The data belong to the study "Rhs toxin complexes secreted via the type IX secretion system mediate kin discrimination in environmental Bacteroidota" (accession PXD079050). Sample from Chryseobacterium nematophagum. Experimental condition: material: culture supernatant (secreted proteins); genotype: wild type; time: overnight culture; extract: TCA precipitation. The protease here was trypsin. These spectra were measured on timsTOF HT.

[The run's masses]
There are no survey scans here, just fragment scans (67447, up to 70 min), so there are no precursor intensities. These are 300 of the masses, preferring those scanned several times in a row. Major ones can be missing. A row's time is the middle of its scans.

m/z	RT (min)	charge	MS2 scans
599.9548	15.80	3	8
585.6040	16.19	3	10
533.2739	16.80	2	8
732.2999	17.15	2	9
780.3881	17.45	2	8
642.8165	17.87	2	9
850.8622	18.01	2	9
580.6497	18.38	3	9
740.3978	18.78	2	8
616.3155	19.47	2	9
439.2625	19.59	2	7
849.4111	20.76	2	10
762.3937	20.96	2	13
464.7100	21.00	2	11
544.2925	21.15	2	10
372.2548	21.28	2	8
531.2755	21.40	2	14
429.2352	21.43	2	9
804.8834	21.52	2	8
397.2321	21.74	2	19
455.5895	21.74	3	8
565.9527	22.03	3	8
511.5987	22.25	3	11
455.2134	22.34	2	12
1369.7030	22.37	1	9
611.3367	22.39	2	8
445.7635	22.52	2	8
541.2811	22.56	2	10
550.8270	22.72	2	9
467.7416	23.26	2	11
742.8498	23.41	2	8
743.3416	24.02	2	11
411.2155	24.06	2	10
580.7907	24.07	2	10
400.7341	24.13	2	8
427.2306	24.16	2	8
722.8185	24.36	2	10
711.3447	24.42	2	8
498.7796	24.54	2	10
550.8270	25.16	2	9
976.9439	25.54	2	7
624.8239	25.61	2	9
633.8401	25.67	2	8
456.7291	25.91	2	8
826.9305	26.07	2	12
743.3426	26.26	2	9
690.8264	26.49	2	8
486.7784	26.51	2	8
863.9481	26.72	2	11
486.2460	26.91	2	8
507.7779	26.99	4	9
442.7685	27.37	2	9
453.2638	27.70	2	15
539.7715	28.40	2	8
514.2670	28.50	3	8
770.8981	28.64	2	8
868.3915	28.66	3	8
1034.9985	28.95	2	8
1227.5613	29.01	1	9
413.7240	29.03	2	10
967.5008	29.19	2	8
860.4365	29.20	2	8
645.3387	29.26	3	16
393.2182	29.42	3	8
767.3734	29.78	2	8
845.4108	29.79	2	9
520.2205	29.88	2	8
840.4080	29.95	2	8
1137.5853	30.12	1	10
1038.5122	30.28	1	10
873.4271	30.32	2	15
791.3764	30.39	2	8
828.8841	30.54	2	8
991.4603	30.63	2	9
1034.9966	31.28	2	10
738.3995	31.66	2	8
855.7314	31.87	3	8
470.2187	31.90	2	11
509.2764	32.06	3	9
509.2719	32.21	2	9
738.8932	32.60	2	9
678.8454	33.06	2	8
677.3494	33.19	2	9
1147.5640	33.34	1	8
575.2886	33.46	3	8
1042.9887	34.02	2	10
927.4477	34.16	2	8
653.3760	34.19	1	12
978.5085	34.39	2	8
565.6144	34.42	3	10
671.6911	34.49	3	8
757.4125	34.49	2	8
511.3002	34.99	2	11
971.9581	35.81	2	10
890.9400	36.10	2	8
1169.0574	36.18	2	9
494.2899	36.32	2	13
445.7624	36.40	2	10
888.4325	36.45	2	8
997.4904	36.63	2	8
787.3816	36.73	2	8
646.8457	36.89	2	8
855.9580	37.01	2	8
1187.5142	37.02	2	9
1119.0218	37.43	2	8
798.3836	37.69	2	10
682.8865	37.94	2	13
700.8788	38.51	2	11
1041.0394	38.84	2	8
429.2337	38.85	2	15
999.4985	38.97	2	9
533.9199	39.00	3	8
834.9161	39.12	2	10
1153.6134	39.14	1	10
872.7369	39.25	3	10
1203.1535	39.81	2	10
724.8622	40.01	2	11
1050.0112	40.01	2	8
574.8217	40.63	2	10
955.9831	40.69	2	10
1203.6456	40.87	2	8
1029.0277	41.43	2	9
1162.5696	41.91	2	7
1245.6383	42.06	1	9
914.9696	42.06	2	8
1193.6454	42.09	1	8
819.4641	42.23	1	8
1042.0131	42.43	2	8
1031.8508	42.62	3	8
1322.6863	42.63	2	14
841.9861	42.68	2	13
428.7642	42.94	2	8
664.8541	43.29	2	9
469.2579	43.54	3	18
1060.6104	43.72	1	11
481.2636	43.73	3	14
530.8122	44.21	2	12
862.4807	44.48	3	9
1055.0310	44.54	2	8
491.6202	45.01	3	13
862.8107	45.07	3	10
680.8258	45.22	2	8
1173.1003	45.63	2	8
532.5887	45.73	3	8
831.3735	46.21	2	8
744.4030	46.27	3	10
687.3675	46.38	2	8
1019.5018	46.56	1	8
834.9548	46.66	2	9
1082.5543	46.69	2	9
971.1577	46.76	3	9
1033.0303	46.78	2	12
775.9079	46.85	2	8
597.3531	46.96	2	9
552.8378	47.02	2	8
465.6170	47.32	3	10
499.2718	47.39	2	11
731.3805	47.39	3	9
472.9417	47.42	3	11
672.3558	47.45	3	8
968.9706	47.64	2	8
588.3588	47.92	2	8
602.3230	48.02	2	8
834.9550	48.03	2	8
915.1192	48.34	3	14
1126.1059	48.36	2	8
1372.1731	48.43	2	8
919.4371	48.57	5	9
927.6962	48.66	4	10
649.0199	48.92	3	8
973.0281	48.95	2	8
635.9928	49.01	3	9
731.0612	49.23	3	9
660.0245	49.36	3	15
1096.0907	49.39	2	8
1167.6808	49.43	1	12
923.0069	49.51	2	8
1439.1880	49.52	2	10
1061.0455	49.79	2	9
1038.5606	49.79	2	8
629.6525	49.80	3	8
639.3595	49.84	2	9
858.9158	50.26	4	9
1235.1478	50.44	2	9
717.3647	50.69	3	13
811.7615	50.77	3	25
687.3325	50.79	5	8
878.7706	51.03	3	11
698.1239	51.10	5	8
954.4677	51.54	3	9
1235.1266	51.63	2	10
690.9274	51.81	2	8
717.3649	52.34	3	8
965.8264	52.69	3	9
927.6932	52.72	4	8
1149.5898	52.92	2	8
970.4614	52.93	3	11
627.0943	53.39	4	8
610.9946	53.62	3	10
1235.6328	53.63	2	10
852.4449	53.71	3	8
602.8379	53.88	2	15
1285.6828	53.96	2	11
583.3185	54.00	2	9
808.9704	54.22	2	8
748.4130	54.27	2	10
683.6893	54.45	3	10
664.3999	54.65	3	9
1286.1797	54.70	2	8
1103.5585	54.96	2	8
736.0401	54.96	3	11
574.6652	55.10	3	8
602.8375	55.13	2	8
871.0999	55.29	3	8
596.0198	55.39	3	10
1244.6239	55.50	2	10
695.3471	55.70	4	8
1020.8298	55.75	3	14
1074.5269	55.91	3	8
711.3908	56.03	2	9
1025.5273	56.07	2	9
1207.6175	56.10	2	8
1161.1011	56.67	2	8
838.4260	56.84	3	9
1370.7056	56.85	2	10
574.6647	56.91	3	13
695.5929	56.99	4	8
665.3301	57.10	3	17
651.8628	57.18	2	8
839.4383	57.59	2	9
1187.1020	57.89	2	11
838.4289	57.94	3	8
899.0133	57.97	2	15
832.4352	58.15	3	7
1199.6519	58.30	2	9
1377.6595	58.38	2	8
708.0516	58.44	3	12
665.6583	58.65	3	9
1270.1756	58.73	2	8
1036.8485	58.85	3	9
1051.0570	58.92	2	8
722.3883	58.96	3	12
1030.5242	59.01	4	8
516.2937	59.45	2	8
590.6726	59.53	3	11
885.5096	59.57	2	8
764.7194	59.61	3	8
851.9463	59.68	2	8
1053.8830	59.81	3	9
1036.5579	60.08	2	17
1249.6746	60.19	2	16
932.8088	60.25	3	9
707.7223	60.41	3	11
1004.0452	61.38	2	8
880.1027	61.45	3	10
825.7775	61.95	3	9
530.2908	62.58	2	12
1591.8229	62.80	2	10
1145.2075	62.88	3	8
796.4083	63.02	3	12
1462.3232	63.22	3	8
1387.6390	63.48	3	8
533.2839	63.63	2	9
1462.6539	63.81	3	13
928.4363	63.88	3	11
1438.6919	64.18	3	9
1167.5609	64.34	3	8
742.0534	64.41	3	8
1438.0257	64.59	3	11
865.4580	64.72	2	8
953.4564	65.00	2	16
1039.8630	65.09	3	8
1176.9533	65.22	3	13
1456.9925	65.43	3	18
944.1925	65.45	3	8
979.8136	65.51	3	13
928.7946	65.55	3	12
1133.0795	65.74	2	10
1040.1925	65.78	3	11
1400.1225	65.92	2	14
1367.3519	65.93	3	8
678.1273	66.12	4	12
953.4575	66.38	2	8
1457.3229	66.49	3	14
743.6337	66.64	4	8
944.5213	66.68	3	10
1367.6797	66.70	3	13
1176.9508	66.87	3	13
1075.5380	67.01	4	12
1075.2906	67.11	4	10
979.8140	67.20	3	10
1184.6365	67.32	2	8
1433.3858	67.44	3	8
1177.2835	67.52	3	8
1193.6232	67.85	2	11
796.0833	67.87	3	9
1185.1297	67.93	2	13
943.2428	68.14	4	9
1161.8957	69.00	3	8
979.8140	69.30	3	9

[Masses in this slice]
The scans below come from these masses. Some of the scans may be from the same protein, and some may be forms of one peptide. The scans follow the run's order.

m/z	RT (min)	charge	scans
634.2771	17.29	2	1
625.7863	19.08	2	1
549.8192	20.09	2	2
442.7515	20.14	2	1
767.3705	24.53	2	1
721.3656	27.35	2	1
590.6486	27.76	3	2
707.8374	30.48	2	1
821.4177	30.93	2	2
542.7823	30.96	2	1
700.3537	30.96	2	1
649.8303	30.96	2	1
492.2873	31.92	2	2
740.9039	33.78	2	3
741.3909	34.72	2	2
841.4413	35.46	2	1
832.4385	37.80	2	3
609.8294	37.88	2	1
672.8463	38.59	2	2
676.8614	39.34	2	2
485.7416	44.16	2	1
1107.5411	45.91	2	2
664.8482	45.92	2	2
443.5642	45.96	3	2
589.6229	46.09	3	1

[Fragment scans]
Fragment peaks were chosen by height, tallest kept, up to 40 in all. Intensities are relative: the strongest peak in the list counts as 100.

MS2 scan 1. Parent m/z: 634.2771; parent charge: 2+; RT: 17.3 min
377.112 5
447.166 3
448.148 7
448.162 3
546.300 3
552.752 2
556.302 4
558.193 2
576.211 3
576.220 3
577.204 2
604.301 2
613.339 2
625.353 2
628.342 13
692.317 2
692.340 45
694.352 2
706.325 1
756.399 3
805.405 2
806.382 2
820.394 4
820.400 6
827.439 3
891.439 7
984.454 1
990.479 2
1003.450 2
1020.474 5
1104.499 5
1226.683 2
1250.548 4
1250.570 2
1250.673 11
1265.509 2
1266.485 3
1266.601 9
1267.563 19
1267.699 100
Matched peaks:
  692.340 y6
  820.400 y7 +Q
  891.439 y8 +A
  1020.474 y9 +Q(deam)
  377.112 b3 +SC(cam)Q(deam)
  448.148 b4 +A
  576.211 b5 +Q
  628.342 y6-64
  756.399 y7-64
  827.439 y8-64
  1003.450 y9-17
  558.193 b5-18
Sequences that fit: {"SC(cam)Q(deam)AQPTTM(ox)AR": "70%"}
Source protein: Kappa-casein (CSN3, P02668, Bos taurus), a common contaminant, if the peptide is right

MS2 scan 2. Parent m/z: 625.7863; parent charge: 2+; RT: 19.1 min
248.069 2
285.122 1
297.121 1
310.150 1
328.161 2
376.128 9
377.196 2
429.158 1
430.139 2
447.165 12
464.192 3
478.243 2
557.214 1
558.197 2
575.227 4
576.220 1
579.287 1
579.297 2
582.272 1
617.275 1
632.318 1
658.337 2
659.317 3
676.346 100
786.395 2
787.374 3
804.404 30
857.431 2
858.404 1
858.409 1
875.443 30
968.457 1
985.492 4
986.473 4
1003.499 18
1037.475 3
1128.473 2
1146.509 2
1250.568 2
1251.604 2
Matched peaks:
  377.196 y3 +MAR
  478.243 y4 +T
  579.297 y5 +T
  676.346 y6 +P
  804.404 y7 +Q
  875.443 y8 +A
  1003.499 y9 +Q
  582.272 y10^2 +C(cam)
  248.069 b2 +SC(cam)
  376.128 b3 +Q
  447.165 b4 +A
  575.227 b5 +Q
  658.337 y6-18
  659.317 y6-17
  786.395 y7-18
  787.374 y7-17
  857.431 y8-18
  858.409 y8-17
  985.492 y9-18
  986.473 y9-17
  1146.509 y10-17
  429.158 b4-18
  430.139 b4-17
  557.214 b5-18
  558.197 b5-17
  617.275 precursor-17^2
  1250.568 precursor
  328.161 internal QAQ
Sequences that fit: {"SC(cam)QAQPTTMAR": "99%"}
Source protein: Kappa-casein (CSN3, P02668, Bos taurus), a common contaminant

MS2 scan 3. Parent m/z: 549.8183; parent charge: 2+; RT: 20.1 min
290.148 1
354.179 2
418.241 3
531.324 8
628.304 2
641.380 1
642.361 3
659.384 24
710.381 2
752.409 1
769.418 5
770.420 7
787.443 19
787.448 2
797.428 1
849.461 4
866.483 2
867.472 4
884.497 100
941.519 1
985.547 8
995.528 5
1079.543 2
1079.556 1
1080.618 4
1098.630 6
Matched peaks:
  290.148 y2 +DR
  418.241 y3 +K
  531.324 y4 +I
  659.384 y5 +Q
  787.443 y6 +Q
  884.497 y7 +P
  985.547 y8 +T
  641.380 y5-18
  642.361 y5-17
  770.420 y6-17
  866.483 y7-18
  867.472 y7-17
  1098.630 precursor
  354.179 internal PQQ
  710.381 internal PQQIKD
Sequences that fit: {"LTPQQIKDR": "99%"}
Source protein: Gliding motility protein GldN (gldN, A0A3M7LAE5)

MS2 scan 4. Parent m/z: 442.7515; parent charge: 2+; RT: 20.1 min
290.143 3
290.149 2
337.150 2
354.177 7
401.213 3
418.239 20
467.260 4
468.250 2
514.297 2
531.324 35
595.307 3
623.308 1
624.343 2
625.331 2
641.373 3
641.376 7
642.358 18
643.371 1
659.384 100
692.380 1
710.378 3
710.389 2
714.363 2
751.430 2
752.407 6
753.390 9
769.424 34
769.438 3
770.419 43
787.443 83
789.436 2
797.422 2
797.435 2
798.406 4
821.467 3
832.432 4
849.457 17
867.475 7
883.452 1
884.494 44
Compared with scan 3, the neutral mass is about 214.13 Da lighter. Recurring here: scan 3's y2, y3, y4, y5 and y6.
Matched peaks:
  290.143 y2 +DR
  418.239 y3 +K
  531.324 y4 +I
  659.384 y5 +Q
  787.443 y6 +Q
  354.177 b3 +PQQ
  467.260 b4 +I
  710.378 b6 +KD
  401.213 y3-17
  514.297 y4-17
  641.373 y5-18
  642.358 y5-17
  769.438 y6-18
  770.419 y6-17
  337.150 b3-17
  692.380 b6-18
  884.494 precursor
Sequences that fit: {"PQQIKDR": "99%"}
Source protein: Gliding motility protein GldN (gldN, A0A3M7LAE5)

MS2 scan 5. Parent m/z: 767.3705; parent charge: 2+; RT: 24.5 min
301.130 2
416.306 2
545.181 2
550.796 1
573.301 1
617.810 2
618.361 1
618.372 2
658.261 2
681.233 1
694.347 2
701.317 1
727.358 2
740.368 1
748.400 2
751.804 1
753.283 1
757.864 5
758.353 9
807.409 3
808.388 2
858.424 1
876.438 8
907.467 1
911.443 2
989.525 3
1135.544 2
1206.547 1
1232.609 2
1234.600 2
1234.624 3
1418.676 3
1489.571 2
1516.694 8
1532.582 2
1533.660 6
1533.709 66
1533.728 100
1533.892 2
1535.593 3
Matched peaks:
  416.306 y3 +RIK
  618.361 y5 +SD
  876.438 y7 +EE
  989.525 y8 +I
  1232.609 y10 +DQ
  1418.676 y12 +AD
  545.181 b5
  658.261 b6 +I
  858.424 y7-18
  701.317 y12-17^2
  758.353 precursor-18^2
  1533.709 precursor
Sequences that fit: {"DADDQIEESDRIK": "90%"}
Source protein: Gliding motility protein GldN (gldN, A0A3M7LAE5)

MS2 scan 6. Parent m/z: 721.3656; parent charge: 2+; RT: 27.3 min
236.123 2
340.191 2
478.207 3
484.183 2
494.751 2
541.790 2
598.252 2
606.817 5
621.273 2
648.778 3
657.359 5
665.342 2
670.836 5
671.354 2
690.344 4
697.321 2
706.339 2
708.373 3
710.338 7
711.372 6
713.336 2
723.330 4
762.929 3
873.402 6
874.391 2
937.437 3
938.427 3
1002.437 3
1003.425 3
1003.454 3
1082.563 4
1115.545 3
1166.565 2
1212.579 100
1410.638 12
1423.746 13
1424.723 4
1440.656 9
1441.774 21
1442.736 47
Matched peaks:
  710.338 y6
  873.402 y7 +Y
  1002.437 y8 +E
  1115.545 y9 +L
  1212.579 y10 +P
  670.836 y11^2 +K
  1166.565 b10
Sequences that fit: {"TKPLEYGYVDEK": "99%"}
Source protein: Gliding motility protein GldN (gldN, A0A3M7LAE5)

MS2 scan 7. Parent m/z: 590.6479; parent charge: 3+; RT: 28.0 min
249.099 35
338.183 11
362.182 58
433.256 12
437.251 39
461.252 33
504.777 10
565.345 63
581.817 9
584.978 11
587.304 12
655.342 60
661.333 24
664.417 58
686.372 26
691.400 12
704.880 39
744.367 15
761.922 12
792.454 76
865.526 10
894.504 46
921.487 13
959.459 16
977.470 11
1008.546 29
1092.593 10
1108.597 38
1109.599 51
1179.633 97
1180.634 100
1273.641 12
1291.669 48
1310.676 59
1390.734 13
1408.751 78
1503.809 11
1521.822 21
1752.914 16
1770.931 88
Matched peaks:
  691.400 y6
  792.454 y7 +T
  921.487 y8 +E
  461.252 y8^2
  587.304 b5
  686.372 b6 +V
Sequences that fit: {"KELTDVYETTTDKVK": "90%"}
Source protein: Gliding motility protein GldN (gldN, A0A3M7LAE5)

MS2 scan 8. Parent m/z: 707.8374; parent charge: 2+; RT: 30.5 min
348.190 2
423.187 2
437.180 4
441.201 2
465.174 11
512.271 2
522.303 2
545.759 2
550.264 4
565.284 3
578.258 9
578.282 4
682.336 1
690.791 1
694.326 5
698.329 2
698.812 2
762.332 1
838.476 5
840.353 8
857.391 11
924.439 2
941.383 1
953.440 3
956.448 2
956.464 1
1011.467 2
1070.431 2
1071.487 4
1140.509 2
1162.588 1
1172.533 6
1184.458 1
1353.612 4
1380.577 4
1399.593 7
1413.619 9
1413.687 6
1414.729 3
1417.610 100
Matched peaks:
  565.284 y5
  694.326 y6 +E
  857.391 y7 +Y
  956.464 y8 +V
  1071.487 y9 +D
  1172.533 y10 +T
  578.258 y10-17^2
  441.201 b4-18
Sequences that fit: {"ELTDVYETTTDK": "99%"}
Source protein: Gliding motility protein GldN (gldN, A0A3M7LAE5)
Probable co-eluting peptide: FEESNQC(cam)FTVR (2+, m/z 708.81): y4 522.303, y5 682.336, y7 924.439, y8 1011.467, y9 1140.509

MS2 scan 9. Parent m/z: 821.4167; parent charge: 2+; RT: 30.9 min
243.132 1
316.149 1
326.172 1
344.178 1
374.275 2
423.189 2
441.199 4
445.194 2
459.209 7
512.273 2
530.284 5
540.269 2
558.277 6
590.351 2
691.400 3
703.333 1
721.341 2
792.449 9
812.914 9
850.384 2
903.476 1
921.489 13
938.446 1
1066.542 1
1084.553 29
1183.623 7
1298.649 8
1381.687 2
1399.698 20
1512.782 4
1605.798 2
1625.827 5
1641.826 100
Relative to scan 7, the neutral mass is about 128.10 Da lighter. Shared peaks include that scan's y6, y7 and y8. Moved by the same mass: scan 7's b5 to 459.209 (b4 here), b6 to 558.277 (b5 here).
Matched peaks:
  374.275 y3 +KVK
  590.351 y5 +TD
  691.400 y6 +T
  792.449 y7 +T
  921.489 y8 +E
  1084.553 y9 +Y
  1183.623 y10 +V
  1298.649 y11 +D
  1399.698 y12 +T
  1512.782 y13 +L
  243.132 b2 +EL
  344.178 b3 +T
  459.209 b4 +D
  558.277 b5 +V
  721.341 b6 +Y
  850.384 b7 +E
  903.476 y8-18
  1066.542 y9-18
  1381.687 y12-18
  326.172 b3-18
  441.199 b4-18
  540.269 b5-18
  703.333 b6-18
  530.284 a5
  1641.826 precursor
  316.149 internal TDV
Sequences that fit: {"ELTDVYETTTDKVK": "99%"}
Source protein: Gliding motility protein GldN (gldN, A0A3M7LAE5)

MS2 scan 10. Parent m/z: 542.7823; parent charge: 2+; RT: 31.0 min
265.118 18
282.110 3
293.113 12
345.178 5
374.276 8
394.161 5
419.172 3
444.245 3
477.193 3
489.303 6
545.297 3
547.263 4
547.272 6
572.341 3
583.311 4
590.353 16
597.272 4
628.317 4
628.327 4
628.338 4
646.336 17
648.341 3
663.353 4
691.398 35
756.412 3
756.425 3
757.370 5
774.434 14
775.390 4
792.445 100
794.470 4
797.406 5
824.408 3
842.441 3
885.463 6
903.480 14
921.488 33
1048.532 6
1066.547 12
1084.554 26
Compared with scan 9, this peptide measures about 557.27 Da lighter. The peaks in common include scan 9's y3, y5, y6, y7 and y8. Moved by the same mass: that scan's b7 to 293.113 (b2 here).
Matched peaks:
  374.276 y3 +KVK
  489.303 y4 +D
  590.353 y5 +T
  691.398 y6 +T
  792.445 y7 +T
  921.488 y8 +E
  293.113 b2 +YE
  394.161 b3 +T
  572.341 y5-18
  774.434 y7-18
  903.480 y8-18
  477.193 b4-18
  265.118 a2
  1084.554 precursor
  345.178 internal TDK
  444.245 internal TDKV
Sequences that fit: {"YETTTDKVK": "99%"}
Source protein: Gliding motility protein GldN (gldN, A0A3M7LAE5)

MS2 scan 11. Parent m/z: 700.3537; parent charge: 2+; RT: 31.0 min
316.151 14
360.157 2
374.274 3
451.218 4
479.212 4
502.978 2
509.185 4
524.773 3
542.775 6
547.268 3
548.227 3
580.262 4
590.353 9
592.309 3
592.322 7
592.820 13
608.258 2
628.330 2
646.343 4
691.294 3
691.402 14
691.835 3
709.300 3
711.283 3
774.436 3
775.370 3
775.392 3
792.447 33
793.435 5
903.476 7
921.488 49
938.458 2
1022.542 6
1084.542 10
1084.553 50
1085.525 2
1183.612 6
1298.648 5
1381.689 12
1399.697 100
Against scan 9, the neutral mass is about 242.13 Da lighter. The peaks in common include scan 9's y3, y5, y6, y7, y8, y9, y10 and y11. Moved by the same mass: scan 9's b5 to 316.151 (b3 here), b6 to 479.212 (b4 here), b7 to 608.258 (b5 here).
Matched peaks:
  374.274 y3 +KVK
  590.353 y5 +TD
  691.402 y6 +T
  792.447 y7 +T
  921.488 y8 +E
  1084.553 y9 +Y
  542.775 y9^2
  1183.612 y10 +V
  592.309 y10^2
  1298.648 y11 +D
  316.151 b3 +TDV
  479.212 b4 +Y
  608.258 b5 +E
  709.300 b6 +T
  774.436 y7-18
  903.476 y8-18
  691.294 b6-18
  451.218 a4
  580.262 a5
  691.835 precursor-17^2
  1399.697 precursor
Sequences that fit: {"TDVYETTTDKVK": "99%"}
Source protein: Gliding motility protein GldN (gldN, A0A3M7LAE5)

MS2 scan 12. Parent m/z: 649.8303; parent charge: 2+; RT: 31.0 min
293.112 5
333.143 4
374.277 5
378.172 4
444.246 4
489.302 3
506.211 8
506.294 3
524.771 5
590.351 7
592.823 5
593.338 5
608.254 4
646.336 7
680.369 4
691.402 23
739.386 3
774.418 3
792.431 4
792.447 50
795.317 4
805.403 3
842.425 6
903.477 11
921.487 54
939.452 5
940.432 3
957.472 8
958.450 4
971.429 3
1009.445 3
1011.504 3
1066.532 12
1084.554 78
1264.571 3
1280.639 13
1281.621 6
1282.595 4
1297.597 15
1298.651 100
Compared with scan 11, the neutral mass is about 101.05 Da lighter. Recurring here: scan 11's y3, y5, y6, y7, y8 and y9. Moved by the same mass: scan 11's b4 to 378.172 (b3 here), b6 to 608.254 (b5 here).
Matched peaks:
  374.277 y3 +KVK
  489.302 y4 +D
  590.351 y5 +T
  691.402 y6 +T
  792.447 y7 +T
  921.487 y8 +E
  1084.554 y9 +Y
  378.172 b3 +DVY
  608.254 b5 +ET
  903.477 y8-18
  1066.532 y9-18
  1298.651 precursor
  293.112 internal YE
  444.246 internal TDKV
Sequences that fit: {"DVYETTTDKVK": "99%"}
Source protein: Gliding motility protein GldN (gldN, A0A3M7LAE5)

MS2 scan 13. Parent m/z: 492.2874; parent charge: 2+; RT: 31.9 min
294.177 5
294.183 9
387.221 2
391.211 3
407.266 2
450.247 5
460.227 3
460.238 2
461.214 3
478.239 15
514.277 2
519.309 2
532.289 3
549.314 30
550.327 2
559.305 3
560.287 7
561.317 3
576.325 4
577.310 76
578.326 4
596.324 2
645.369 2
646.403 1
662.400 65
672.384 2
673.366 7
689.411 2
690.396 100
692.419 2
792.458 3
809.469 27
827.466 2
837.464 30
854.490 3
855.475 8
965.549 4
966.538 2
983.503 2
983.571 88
Matched peaks:
  294.183 y2 +FK
  407.266 y3 +I
  827.466 y7
  391.211 b3 +RFS
  478.239 b4 +S
  577.310 b5 +V
  690.396 b6 +I
  837.464 b7 +F
  460.227 b4-18
  461.214 b4-17
  559.305 b5-18
  560.287 b5-17
  672.384 b6-18
  673.366 b6-17
  450.247 a4
  549.314 a5
  662.400 a6
  809.469 a7
  983.571 precursor
Sequences that fit: {"RFSSVIFK": "99%"}
Source protein: Gliding motility protein GldN (gldN, A0A3M7LAE5)

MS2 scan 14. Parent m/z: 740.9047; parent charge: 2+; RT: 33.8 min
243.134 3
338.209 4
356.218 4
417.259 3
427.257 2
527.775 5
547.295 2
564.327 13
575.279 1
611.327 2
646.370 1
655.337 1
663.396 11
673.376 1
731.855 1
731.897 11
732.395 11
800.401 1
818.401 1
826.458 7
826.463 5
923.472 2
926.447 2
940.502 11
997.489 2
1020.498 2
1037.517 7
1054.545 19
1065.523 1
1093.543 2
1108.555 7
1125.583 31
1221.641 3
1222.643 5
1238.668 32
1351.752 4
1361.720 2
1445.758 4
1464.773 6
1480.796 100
Matched peaks:
  417.259 y3 +NRK
  564.327 y4 +F
  663.396 y5 +V
  826.458 y6 +Y
  940.502 y7 +N
  1054.545 y8 +N
  527.775 y8^2
  1125.583 y9 +A
  1238.668 y10 +L
  1351.752 y11 +I
  243.134 b2 +EI
  356.218 b3 +L
  427.257 b4 +A
  655.337 b6 +NN
  818.401 b7 +Y
  547.295 y4-17
  646.370 y5-17
  923.472 y7-17
  1037.517 y8-17
  1108.555 y9-17
  1221.641 y10-17
  611.327 y10-17^2
  338.209 b3-18
  800.401 b7-18
  731.897 precursor-18^2
  1480.796 precursor
  732.395 precursor-18^2 iso1
Sequences that fit: {"EILANNYVFNRK": "99%"}
Source protein: Gliding motility protein GldN (gldN, A0A3M7LAE5)

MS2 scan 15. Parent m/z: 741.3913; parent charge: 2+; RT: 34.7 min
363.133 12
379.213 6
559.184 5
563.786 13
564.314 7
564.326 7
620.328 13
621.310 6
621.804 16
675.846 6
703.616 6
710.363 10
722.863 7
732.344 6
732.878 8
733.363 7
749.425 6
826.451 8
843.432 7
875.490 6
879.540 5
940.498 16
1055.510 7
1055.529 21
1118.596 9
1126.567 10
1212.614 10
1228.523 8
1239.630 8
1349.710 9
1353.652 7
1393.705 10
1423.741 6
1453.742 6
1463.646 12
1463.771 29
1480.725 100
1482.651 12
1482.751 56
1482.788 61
Compared with scan 14, the neutral mass is about 0.97 Da heavier. The peaks in common include that scan's y4, y6 and y7. Moved by the same mass: scan 14's y8 to 1055.529, y9 to 1126.567.
Matched peaks:
  564.326 y4
  826.451 y6 +YV
  940.498 y7 +N
  1055.529 y8 +N(deam)
  1126.567 y9 +A
  563.786 y9^2
  620.328 y10^2 +L
  732.878 precursor-17^2
Sequences that fit: {"EILAN(deam)NYVFNRK": "98%"}
Source protein: Gliding motility protein GldN (gldN, A0A3M7LAE5)

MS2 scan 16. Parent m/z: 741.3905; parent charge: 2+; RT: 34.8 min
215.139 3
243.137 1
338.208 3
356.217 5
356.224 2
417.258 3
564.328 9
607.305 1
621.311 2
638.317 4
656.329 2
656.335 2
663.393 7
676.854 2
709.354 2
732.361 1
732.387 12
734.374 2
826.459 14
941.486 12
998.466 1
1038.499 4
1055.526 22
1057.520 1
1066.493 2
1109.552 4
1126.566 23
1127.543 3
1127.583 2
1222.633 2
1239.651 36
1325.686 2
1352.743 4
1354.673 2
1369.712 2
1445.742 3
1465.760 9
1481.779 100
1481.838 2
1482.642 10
The same precursor as scan 15 and at about the same time. A modification may sit on another residue here, which would move the fragments between the two sites. Recurring here: scan 15's y4, y6, y8 and y9.
Matched peaks:
  417.258 y3 +NRK
  564.328 y4 +F
  663.393 y5 +V
  826.459 y6 +Y
  941.486 y7 +N(deam)
  1055.526 y8 +N
  1126.566 y9 +A
  1239.651 y10 +L
  1352.743 y11 +I
  243.137 b2 +EI
  356.217 b3 +L
  656.329 b6 +ANN(deam)
  1038.499 y8-17
  1109.552 y9-17
  1222.633 y10-17
  338.208 b3-18
  638.317 b6-18
  215.139 a2
  732.387 precursor-18^2
  1481.779 precursor
Sequences that fit: {"EILANN(deam)YVFNRK": "99%"}
Source protein: Gliding motility protein GldN (gldN, A0A3M7LAE5)

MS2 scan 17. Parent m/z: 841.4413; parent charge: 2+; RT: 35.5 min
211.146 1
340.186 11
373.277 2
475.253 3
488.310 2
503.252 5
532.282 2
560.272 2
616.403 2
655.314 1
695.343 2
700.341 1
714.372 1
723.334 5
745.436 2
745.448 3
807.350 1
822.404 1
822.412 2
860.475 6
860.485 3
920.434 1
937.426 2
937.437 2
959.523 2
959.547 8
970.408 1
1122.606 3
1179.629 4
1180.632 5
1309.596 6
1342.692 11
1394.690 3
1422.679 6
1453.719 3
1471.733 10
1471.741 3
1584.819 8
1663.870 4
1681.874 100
Matched peaks:
  488.310 y4
  616.403 y5 +K
  745.448 y6 +E
  860.475 y7 +D
  959.547 y8 +V
  1122.606 y9 +Y
  1179.629 y10 +G
  1342.692 y11 +Y
  1471.733 y12 +E
  1584.819 y13 +L
  211.146 b2 +PL
  340.186 b3 +E
  503.252 b4 +Y
  560.272 b5 +G
  723.334 b6 +Y
  822.404 b7 +V
  937.426 b8 +D
  1309.596 b11 +EKD
  1422.679 b12 +I
  1453.719 y12-18
  475.253 a4
  695.343 a6
  1394.690 a12
  1681.874 precursor
  1180.632 y10 iso1
Sequences that fit: {"PLEYGYVDEKDILK": "99%"}
Source protein: Gliding motility protein GldN (gldN, A0A3M7LAE5)

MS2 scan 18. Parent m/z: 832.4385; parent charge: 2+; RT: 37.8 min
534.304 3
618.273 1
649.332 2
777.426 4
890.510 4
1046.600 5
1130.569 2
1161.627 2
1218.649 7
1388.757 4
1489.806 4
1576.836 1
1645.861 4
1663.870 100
Matched peaks:
  534.304 y4
  649.332 y5 +D
  777.426 y6 +K
  890.510 y7 +I
  1046.600 y9 +GV
  1161.627 y10 +D
  1218.649 y11 +G
  1388.757 y13 +GL
  1489.806 y14 +T
  1576.836 y15 +S
  618.273 b7
  1130.569 b12
  1663.870 precursor
Sequences that fit: {"SSTGLGDGVIKDYVPR": "99%"}
Source protein: Gliding motility protein GldN (gldN, A0A3M7LAE5)

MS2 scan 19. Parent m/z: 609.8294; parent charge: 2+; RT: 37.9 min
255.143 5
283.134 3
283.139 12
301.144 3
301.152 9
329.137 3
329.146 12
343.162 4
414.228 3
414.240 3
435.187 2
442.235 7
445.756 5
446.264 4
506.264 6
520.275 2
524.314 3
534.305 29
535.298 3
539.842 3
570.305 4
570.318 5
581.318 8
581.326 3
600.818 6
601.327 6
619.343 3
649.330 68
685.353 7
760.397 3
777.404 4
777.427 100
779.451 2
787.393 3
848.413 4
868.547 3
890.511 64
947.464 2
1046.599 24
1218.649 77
Relative to scan 18, this peptide measures about 445.22 Da lighter. Shared peaks include scan 18's y4, y5, y6, y7 and y9. Shifted by that mass: that scan's b12 to 685.353 (b7 here).
Matched peaks:
  534.305 y4
  649.330 y5 +D
  777.427 y6 +K
  890.511 y7 +I
  445.756 y7^2
  1046.599 y9 +GV
  581.318 y10^2 +D
  329.146 b4
  442.235 b5 +I
  685.353 b7 +KD
  848.413 b8 +Y
  255.143 y2-17
  760.397 y6-17
  301.152 a4
  600.818 precursor-18^2
  1218.649 precursor
  506.264 internal KDYV
  520.275 internal IKDY
Sequences that fit: {"GDGVIKDYVPR": "99%"}
Source protein: Gliding motility protein GldN (gldN, A0A3M7LAE5)

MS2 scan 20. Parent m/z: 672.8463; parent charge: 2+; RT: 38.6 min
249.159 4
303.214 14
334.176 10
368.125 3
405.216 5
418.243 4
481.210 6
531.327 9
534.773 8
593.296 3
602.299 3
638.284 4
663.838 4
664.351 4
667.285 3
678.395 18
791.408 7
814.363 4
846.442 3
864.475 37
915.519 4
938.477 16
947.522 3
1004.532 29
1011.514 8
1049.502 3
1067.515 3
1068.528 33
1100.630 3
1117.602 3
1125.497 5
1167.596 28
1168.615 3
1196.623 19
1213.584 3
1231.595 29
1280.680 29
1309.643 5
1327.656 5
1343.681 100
Matched peaks:
  303.214 y2 +KR
  418.243 y3 +D
  531.327 y4 +I
  678.395 y5 +F
  864.475 y6 +W
  1011.514 y7 +M(ox)
  1068.528 y8 +G
  534.773 y8^2
  1231.595 y9 +Y
  334.176 b3 +IYG
  481.210 b4 +M(ox)
  667.285 b5 +W
  814.363 b6 +F
  1004.532 y8-64
  1167.596 y9-64
  1213.584 y9-18
  249.159 a2
  663.838 precursor-18^2
  368.125 internal YGM(ox)
Sequences that fit: {"IYGM(ox)WFIDKR": "99%"}
Source protein: Gliding motility protein GldN (gldN, A0A3M7LAE5)
Probable co-eluting peptide: FKEFC(cam)TLLER (2+, m/z 671.85): b3 405.216, y6 791.408, y7 938.477, y8 1067.515

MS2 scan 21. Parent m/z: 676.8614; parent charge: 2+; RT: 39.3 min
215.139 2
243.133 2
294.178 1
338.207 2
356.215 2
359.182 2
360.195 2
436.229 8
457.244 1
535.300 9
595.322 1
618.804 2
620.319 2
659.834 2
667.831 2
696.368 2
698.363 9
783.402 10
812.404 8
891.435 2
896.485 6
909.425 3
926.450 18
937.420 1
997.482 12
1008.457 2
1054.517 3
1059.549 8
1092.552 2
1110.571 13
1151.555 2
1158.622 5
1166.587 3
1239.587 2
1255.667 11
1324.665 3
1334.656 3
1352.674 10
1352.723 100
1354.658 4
Relative to scan 14, this peptide measures about 128.09 Da lighter. Shared peaks include that scan's b2 and b3. Shifted by that mass: that scan's y4 to 436.229 (y3 here), y5 to 535.300 (y4 here), y6 to 698.363 (y5 here), y7 to 812.404 (y6 here), y8 to 926.450 (y7 here).
Matched peaks:
  436.229 y3 +FNR
  535.300 y4 +V
  698.363 y5 +Y
  812.404 y6 +N
  926.450 y7 +N
  997.482 y8 +A
  1110.571 y9 +L
  243.133 b2 +EI
  356.215 b3 +L
  909.425 y7-17
  338.207 b3-18
  215.139 a2
Sequences that fit: {"EILANNYVFNR": "90%"}
Source protein: Gliding motility protein GldN (gldN, A0A3M7LAE5)

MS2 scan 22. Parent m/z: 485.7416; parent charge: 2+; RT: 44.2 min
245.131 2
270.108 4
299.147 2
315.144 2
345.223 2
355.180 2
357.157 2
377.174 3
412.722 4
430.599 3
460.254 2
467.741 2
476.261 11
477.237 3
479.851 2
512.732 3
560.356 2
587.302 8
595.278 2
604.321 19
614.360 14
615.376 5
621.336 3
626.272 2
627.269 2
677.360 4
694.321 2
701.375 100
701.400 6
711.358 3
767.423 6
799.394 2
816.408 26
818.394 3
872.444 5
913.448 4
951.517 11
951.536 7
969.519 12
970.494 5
Matched peaks:
  345.223 y3 +IGR
  476.261 y4 +M
  604.321 y5 +Q
  701.375 y6 +P
  816.408 y7 +D
  913.448 y8 +P
  270.108 b3 +GPD
  626.272 b6 +PQM
  587.302 y5-17
  477.237 precursor-17^2
  245.131 internal MI
  357.157 internal PQM
Sequences that fit: {"GPDPQMIGR": "99%"}
Source protein: Gliding motility protein GldN (gldN, A0A3M7LAE5)

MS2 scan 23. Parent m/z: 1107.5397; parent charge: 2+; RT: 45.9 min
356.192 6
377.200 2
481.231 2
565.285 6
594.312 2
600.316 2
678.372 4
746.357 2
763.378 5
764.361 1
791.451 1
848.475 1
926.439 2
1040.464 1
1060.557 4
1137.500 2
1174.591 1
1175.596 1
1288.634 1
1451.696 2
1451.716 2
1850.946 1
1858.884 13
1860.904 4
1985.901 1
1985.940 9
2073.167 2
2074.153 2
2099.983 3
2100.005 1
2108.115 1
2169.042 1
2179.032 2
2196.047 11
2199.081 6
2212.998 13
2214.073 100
Matched peaks:
  377.200 y3 +ETK
  565.285 y5 +ST
  678.372 y6 +L
  791.451 y7 +L
  848.475 y8 +G
  1060.557 y10 +PD
  1174.591 y11 +N
  1288.634 y12 +N
  1451.696 y13 +Y
  1858.884 y16 +PFY
  356.192 b3 +INQ
  600.316 b5 +PF
  763.378 b6 +Y
  926.439 b7 +Y
  746.357 b6-17
  1137.500 b9-17
  2214.073 precursor
  1175.596 y11 iso1
Sequences that fit: {"INQPFYYNNPDGLLSTETK": "99%"}
Source protein: Gliding motility protein GldN (gldN, A0A3M7LAE5)

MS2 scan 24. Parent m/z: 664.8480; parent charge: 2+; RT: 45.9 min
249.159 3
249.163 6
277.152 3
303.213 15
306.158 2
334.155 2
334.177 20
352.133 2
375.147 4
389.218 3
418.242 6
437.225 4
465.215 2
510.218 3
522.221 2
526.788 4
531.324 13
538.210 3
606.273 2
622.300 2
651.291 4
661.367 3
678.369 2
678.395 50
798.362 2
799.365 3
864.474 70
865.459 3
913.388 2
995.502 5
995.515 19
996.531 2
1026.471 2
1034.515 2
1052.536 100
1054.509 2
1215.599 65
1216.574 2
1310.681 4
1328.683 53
Against scan 20, this peptide measures about 16.00 Da lighter. The peaks in common include scan 20's b3, y2, y3, y4, y5 and y6. Moved by the same mass: that scan's b4 to 465.215, b5 to 651.291, b6 to 798.362, y7 to 995.515, y8 to 1052.536.
Matched peaks:
  303.213 y2 +KR
  418.242 y3 +D
  531.324 y4 +I
  678.395 y5 +F
  864.474 y6 +W
  995.515 y7 +M
  1052.536 y8 +G
  1215.599 y9 +Y
  277.152 b2 +IY
  334.177 b3 +G
  465.215 b4 +M
  651.291 b5 +W
  798.362 b6 +F
  1026.471 b8 +ID
  661.367 y5-17
  1034.515 y8-18
  249.159 a2
  1328.683 precursor
  306.158 internal WF-28
  334.155 internal WF
  352.133 internal YGM
  375.147 internal GMW
  538.210 internal YGMW
Sequences that fit: {"IYGMWFIDKR": "99%"}
Source protein: Gliding motility protein GldN (gldN, A0A3M7LAE5)

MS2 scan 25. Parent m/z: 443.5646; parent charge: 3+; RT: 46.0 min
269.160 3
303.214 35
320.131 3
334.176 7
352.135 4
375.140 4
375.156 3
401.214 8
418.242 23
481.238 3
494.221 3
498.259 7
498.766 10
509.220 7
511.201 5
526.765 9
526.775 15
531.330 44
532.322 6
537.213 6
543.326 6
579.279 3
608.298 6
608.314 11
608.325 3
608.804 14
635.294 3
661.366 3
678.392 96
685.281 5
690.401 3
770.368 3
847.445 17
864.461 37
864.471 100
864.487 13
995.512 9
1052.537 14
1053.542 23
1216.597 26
Same neutral mass as scan 24, at another charge and at about the same time. Recurring here: that scan's b3, y2, y3, y4, y5, y6, y7 and y8.
Matched peaks:
  303.214 y2 +KR
  418.242 y3 +D
  531.330 y4 +I
  678.392 y5 +F
  864.471 y6 +W
  995.512 y7 +M
  498.259 y7^2
  1052.537 y8 +G
  526.775 y8^2
  608.298 y9^2 +Y
  334.176 b3 +IYG
  401.214 y3-17
  661.366 y5-17
  847.445 y6-17
Sequences that fit: {"IYGMWFIDKR": "99%"}
Source protein: Gliding motility protein GldN (gldN, A0A3M7LAE5)

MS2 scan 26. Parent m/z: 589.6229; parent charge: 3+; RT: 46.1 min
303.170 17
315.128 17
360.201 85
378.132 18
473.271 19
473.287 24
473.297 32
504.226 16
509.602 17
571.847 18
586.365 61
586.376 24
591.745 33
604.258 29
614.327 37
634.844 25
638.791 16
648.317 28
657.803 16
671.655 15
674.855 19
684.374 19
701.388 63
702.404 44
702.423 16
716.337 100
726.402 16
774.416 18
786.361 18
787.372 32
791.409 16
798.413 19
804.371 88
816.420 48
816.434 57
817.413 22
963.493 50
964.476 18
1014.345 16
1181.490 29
Matched peaks:
  360.201 y3 +NAR
  473.287 y4 +I
  586.365 y5 +L
  701.388 y6 +D
  816.420 y7 +D
  963.493 y8 +F
  604.258 b6
  804.371 b8 +LS
  1181.490 b11 +FDD
  684.374 y6-17
  798.413 y7-18
  786.361 b8-18
  638.791 b12-18^2
  303.170 a3
  378.132 internal FDD
Sequences that fit: {"KN(deam)SSADLSFDDLINAR": "85%"}
Source protein: Gliding motility protein GldN (gldN, A0A3M7LAE5)

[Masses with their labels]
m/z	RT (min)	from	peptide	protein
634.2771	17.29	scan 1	SC(cam)Q(deam)AQPTTM(ox)AR (uncertain)	CSN3 of Bos taurus, a contaminant, if the peptide is right
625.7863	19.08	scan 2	SC(cam)QAQPTTMAR	CSN3 of Bos taurus, a contaminant
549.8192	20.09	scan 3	LTPQQIKDR	gldN
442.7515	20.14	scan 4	PQQIKDR	gldN
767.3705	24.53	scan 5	DADDQIEESDRIK	gldN
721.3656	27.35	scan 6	TKPLEYGYVDEK	gldN
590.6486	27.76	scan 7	KELTDVYETTTDKVK	gldN
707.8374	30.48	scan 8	ELTDVYETTTDK	gldN
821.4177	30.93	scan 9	ELTDVYETTTDKVK	gldN
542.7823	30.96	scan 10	YETTTDKVK	gldN
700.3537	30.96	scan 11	TDVYETTTDKVK	gldN
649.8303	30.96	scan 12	DVYETTTDKVK	gldN
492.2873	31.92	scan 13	RFSSVIFK	gldN
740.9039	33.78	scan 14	EILANNYVFNRK	gldN
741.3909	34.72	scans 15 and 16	EILANN(deam)YVFNRK	gldN
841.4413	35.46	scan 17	PLEYGYVDEKDILK	gldN
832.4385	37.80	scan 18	SSTGLGDGVIKDYVPR	gldN
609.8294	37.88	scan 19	GDGVIKDYVPR	gldN
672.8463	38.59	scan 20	IYGM(ox)WFIDKR	gldN
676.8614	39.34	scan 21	EILANNYVFNR	gldN
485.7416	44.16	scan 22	GPDPQMIGR	gldN
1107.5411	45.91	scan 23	INQPFYYNNPDGLLSTETK	gldN
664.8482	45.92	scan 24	IYGMWFIDKR	gldN
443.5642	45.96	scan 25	IYGMWFIDKR	gldN
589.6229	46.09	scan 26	KN(deam)SSADLSFDDLINAR	gldN

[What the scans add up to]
- Scans 3, 4, 5, 6, 7, 8, 9, 10, 11, 12, 13, 14, 15, 16, 17, 18, 19, 20, 21, 22, 23, 24, 25 and 26: 20 peptides of Gliding motility protein GldN (gldN, A0A3M7LAE5). These scans cover residues 50-65, 79-97, 125-133, 159-173, 177-186, 201-209 and 236-299 of its 312 residues.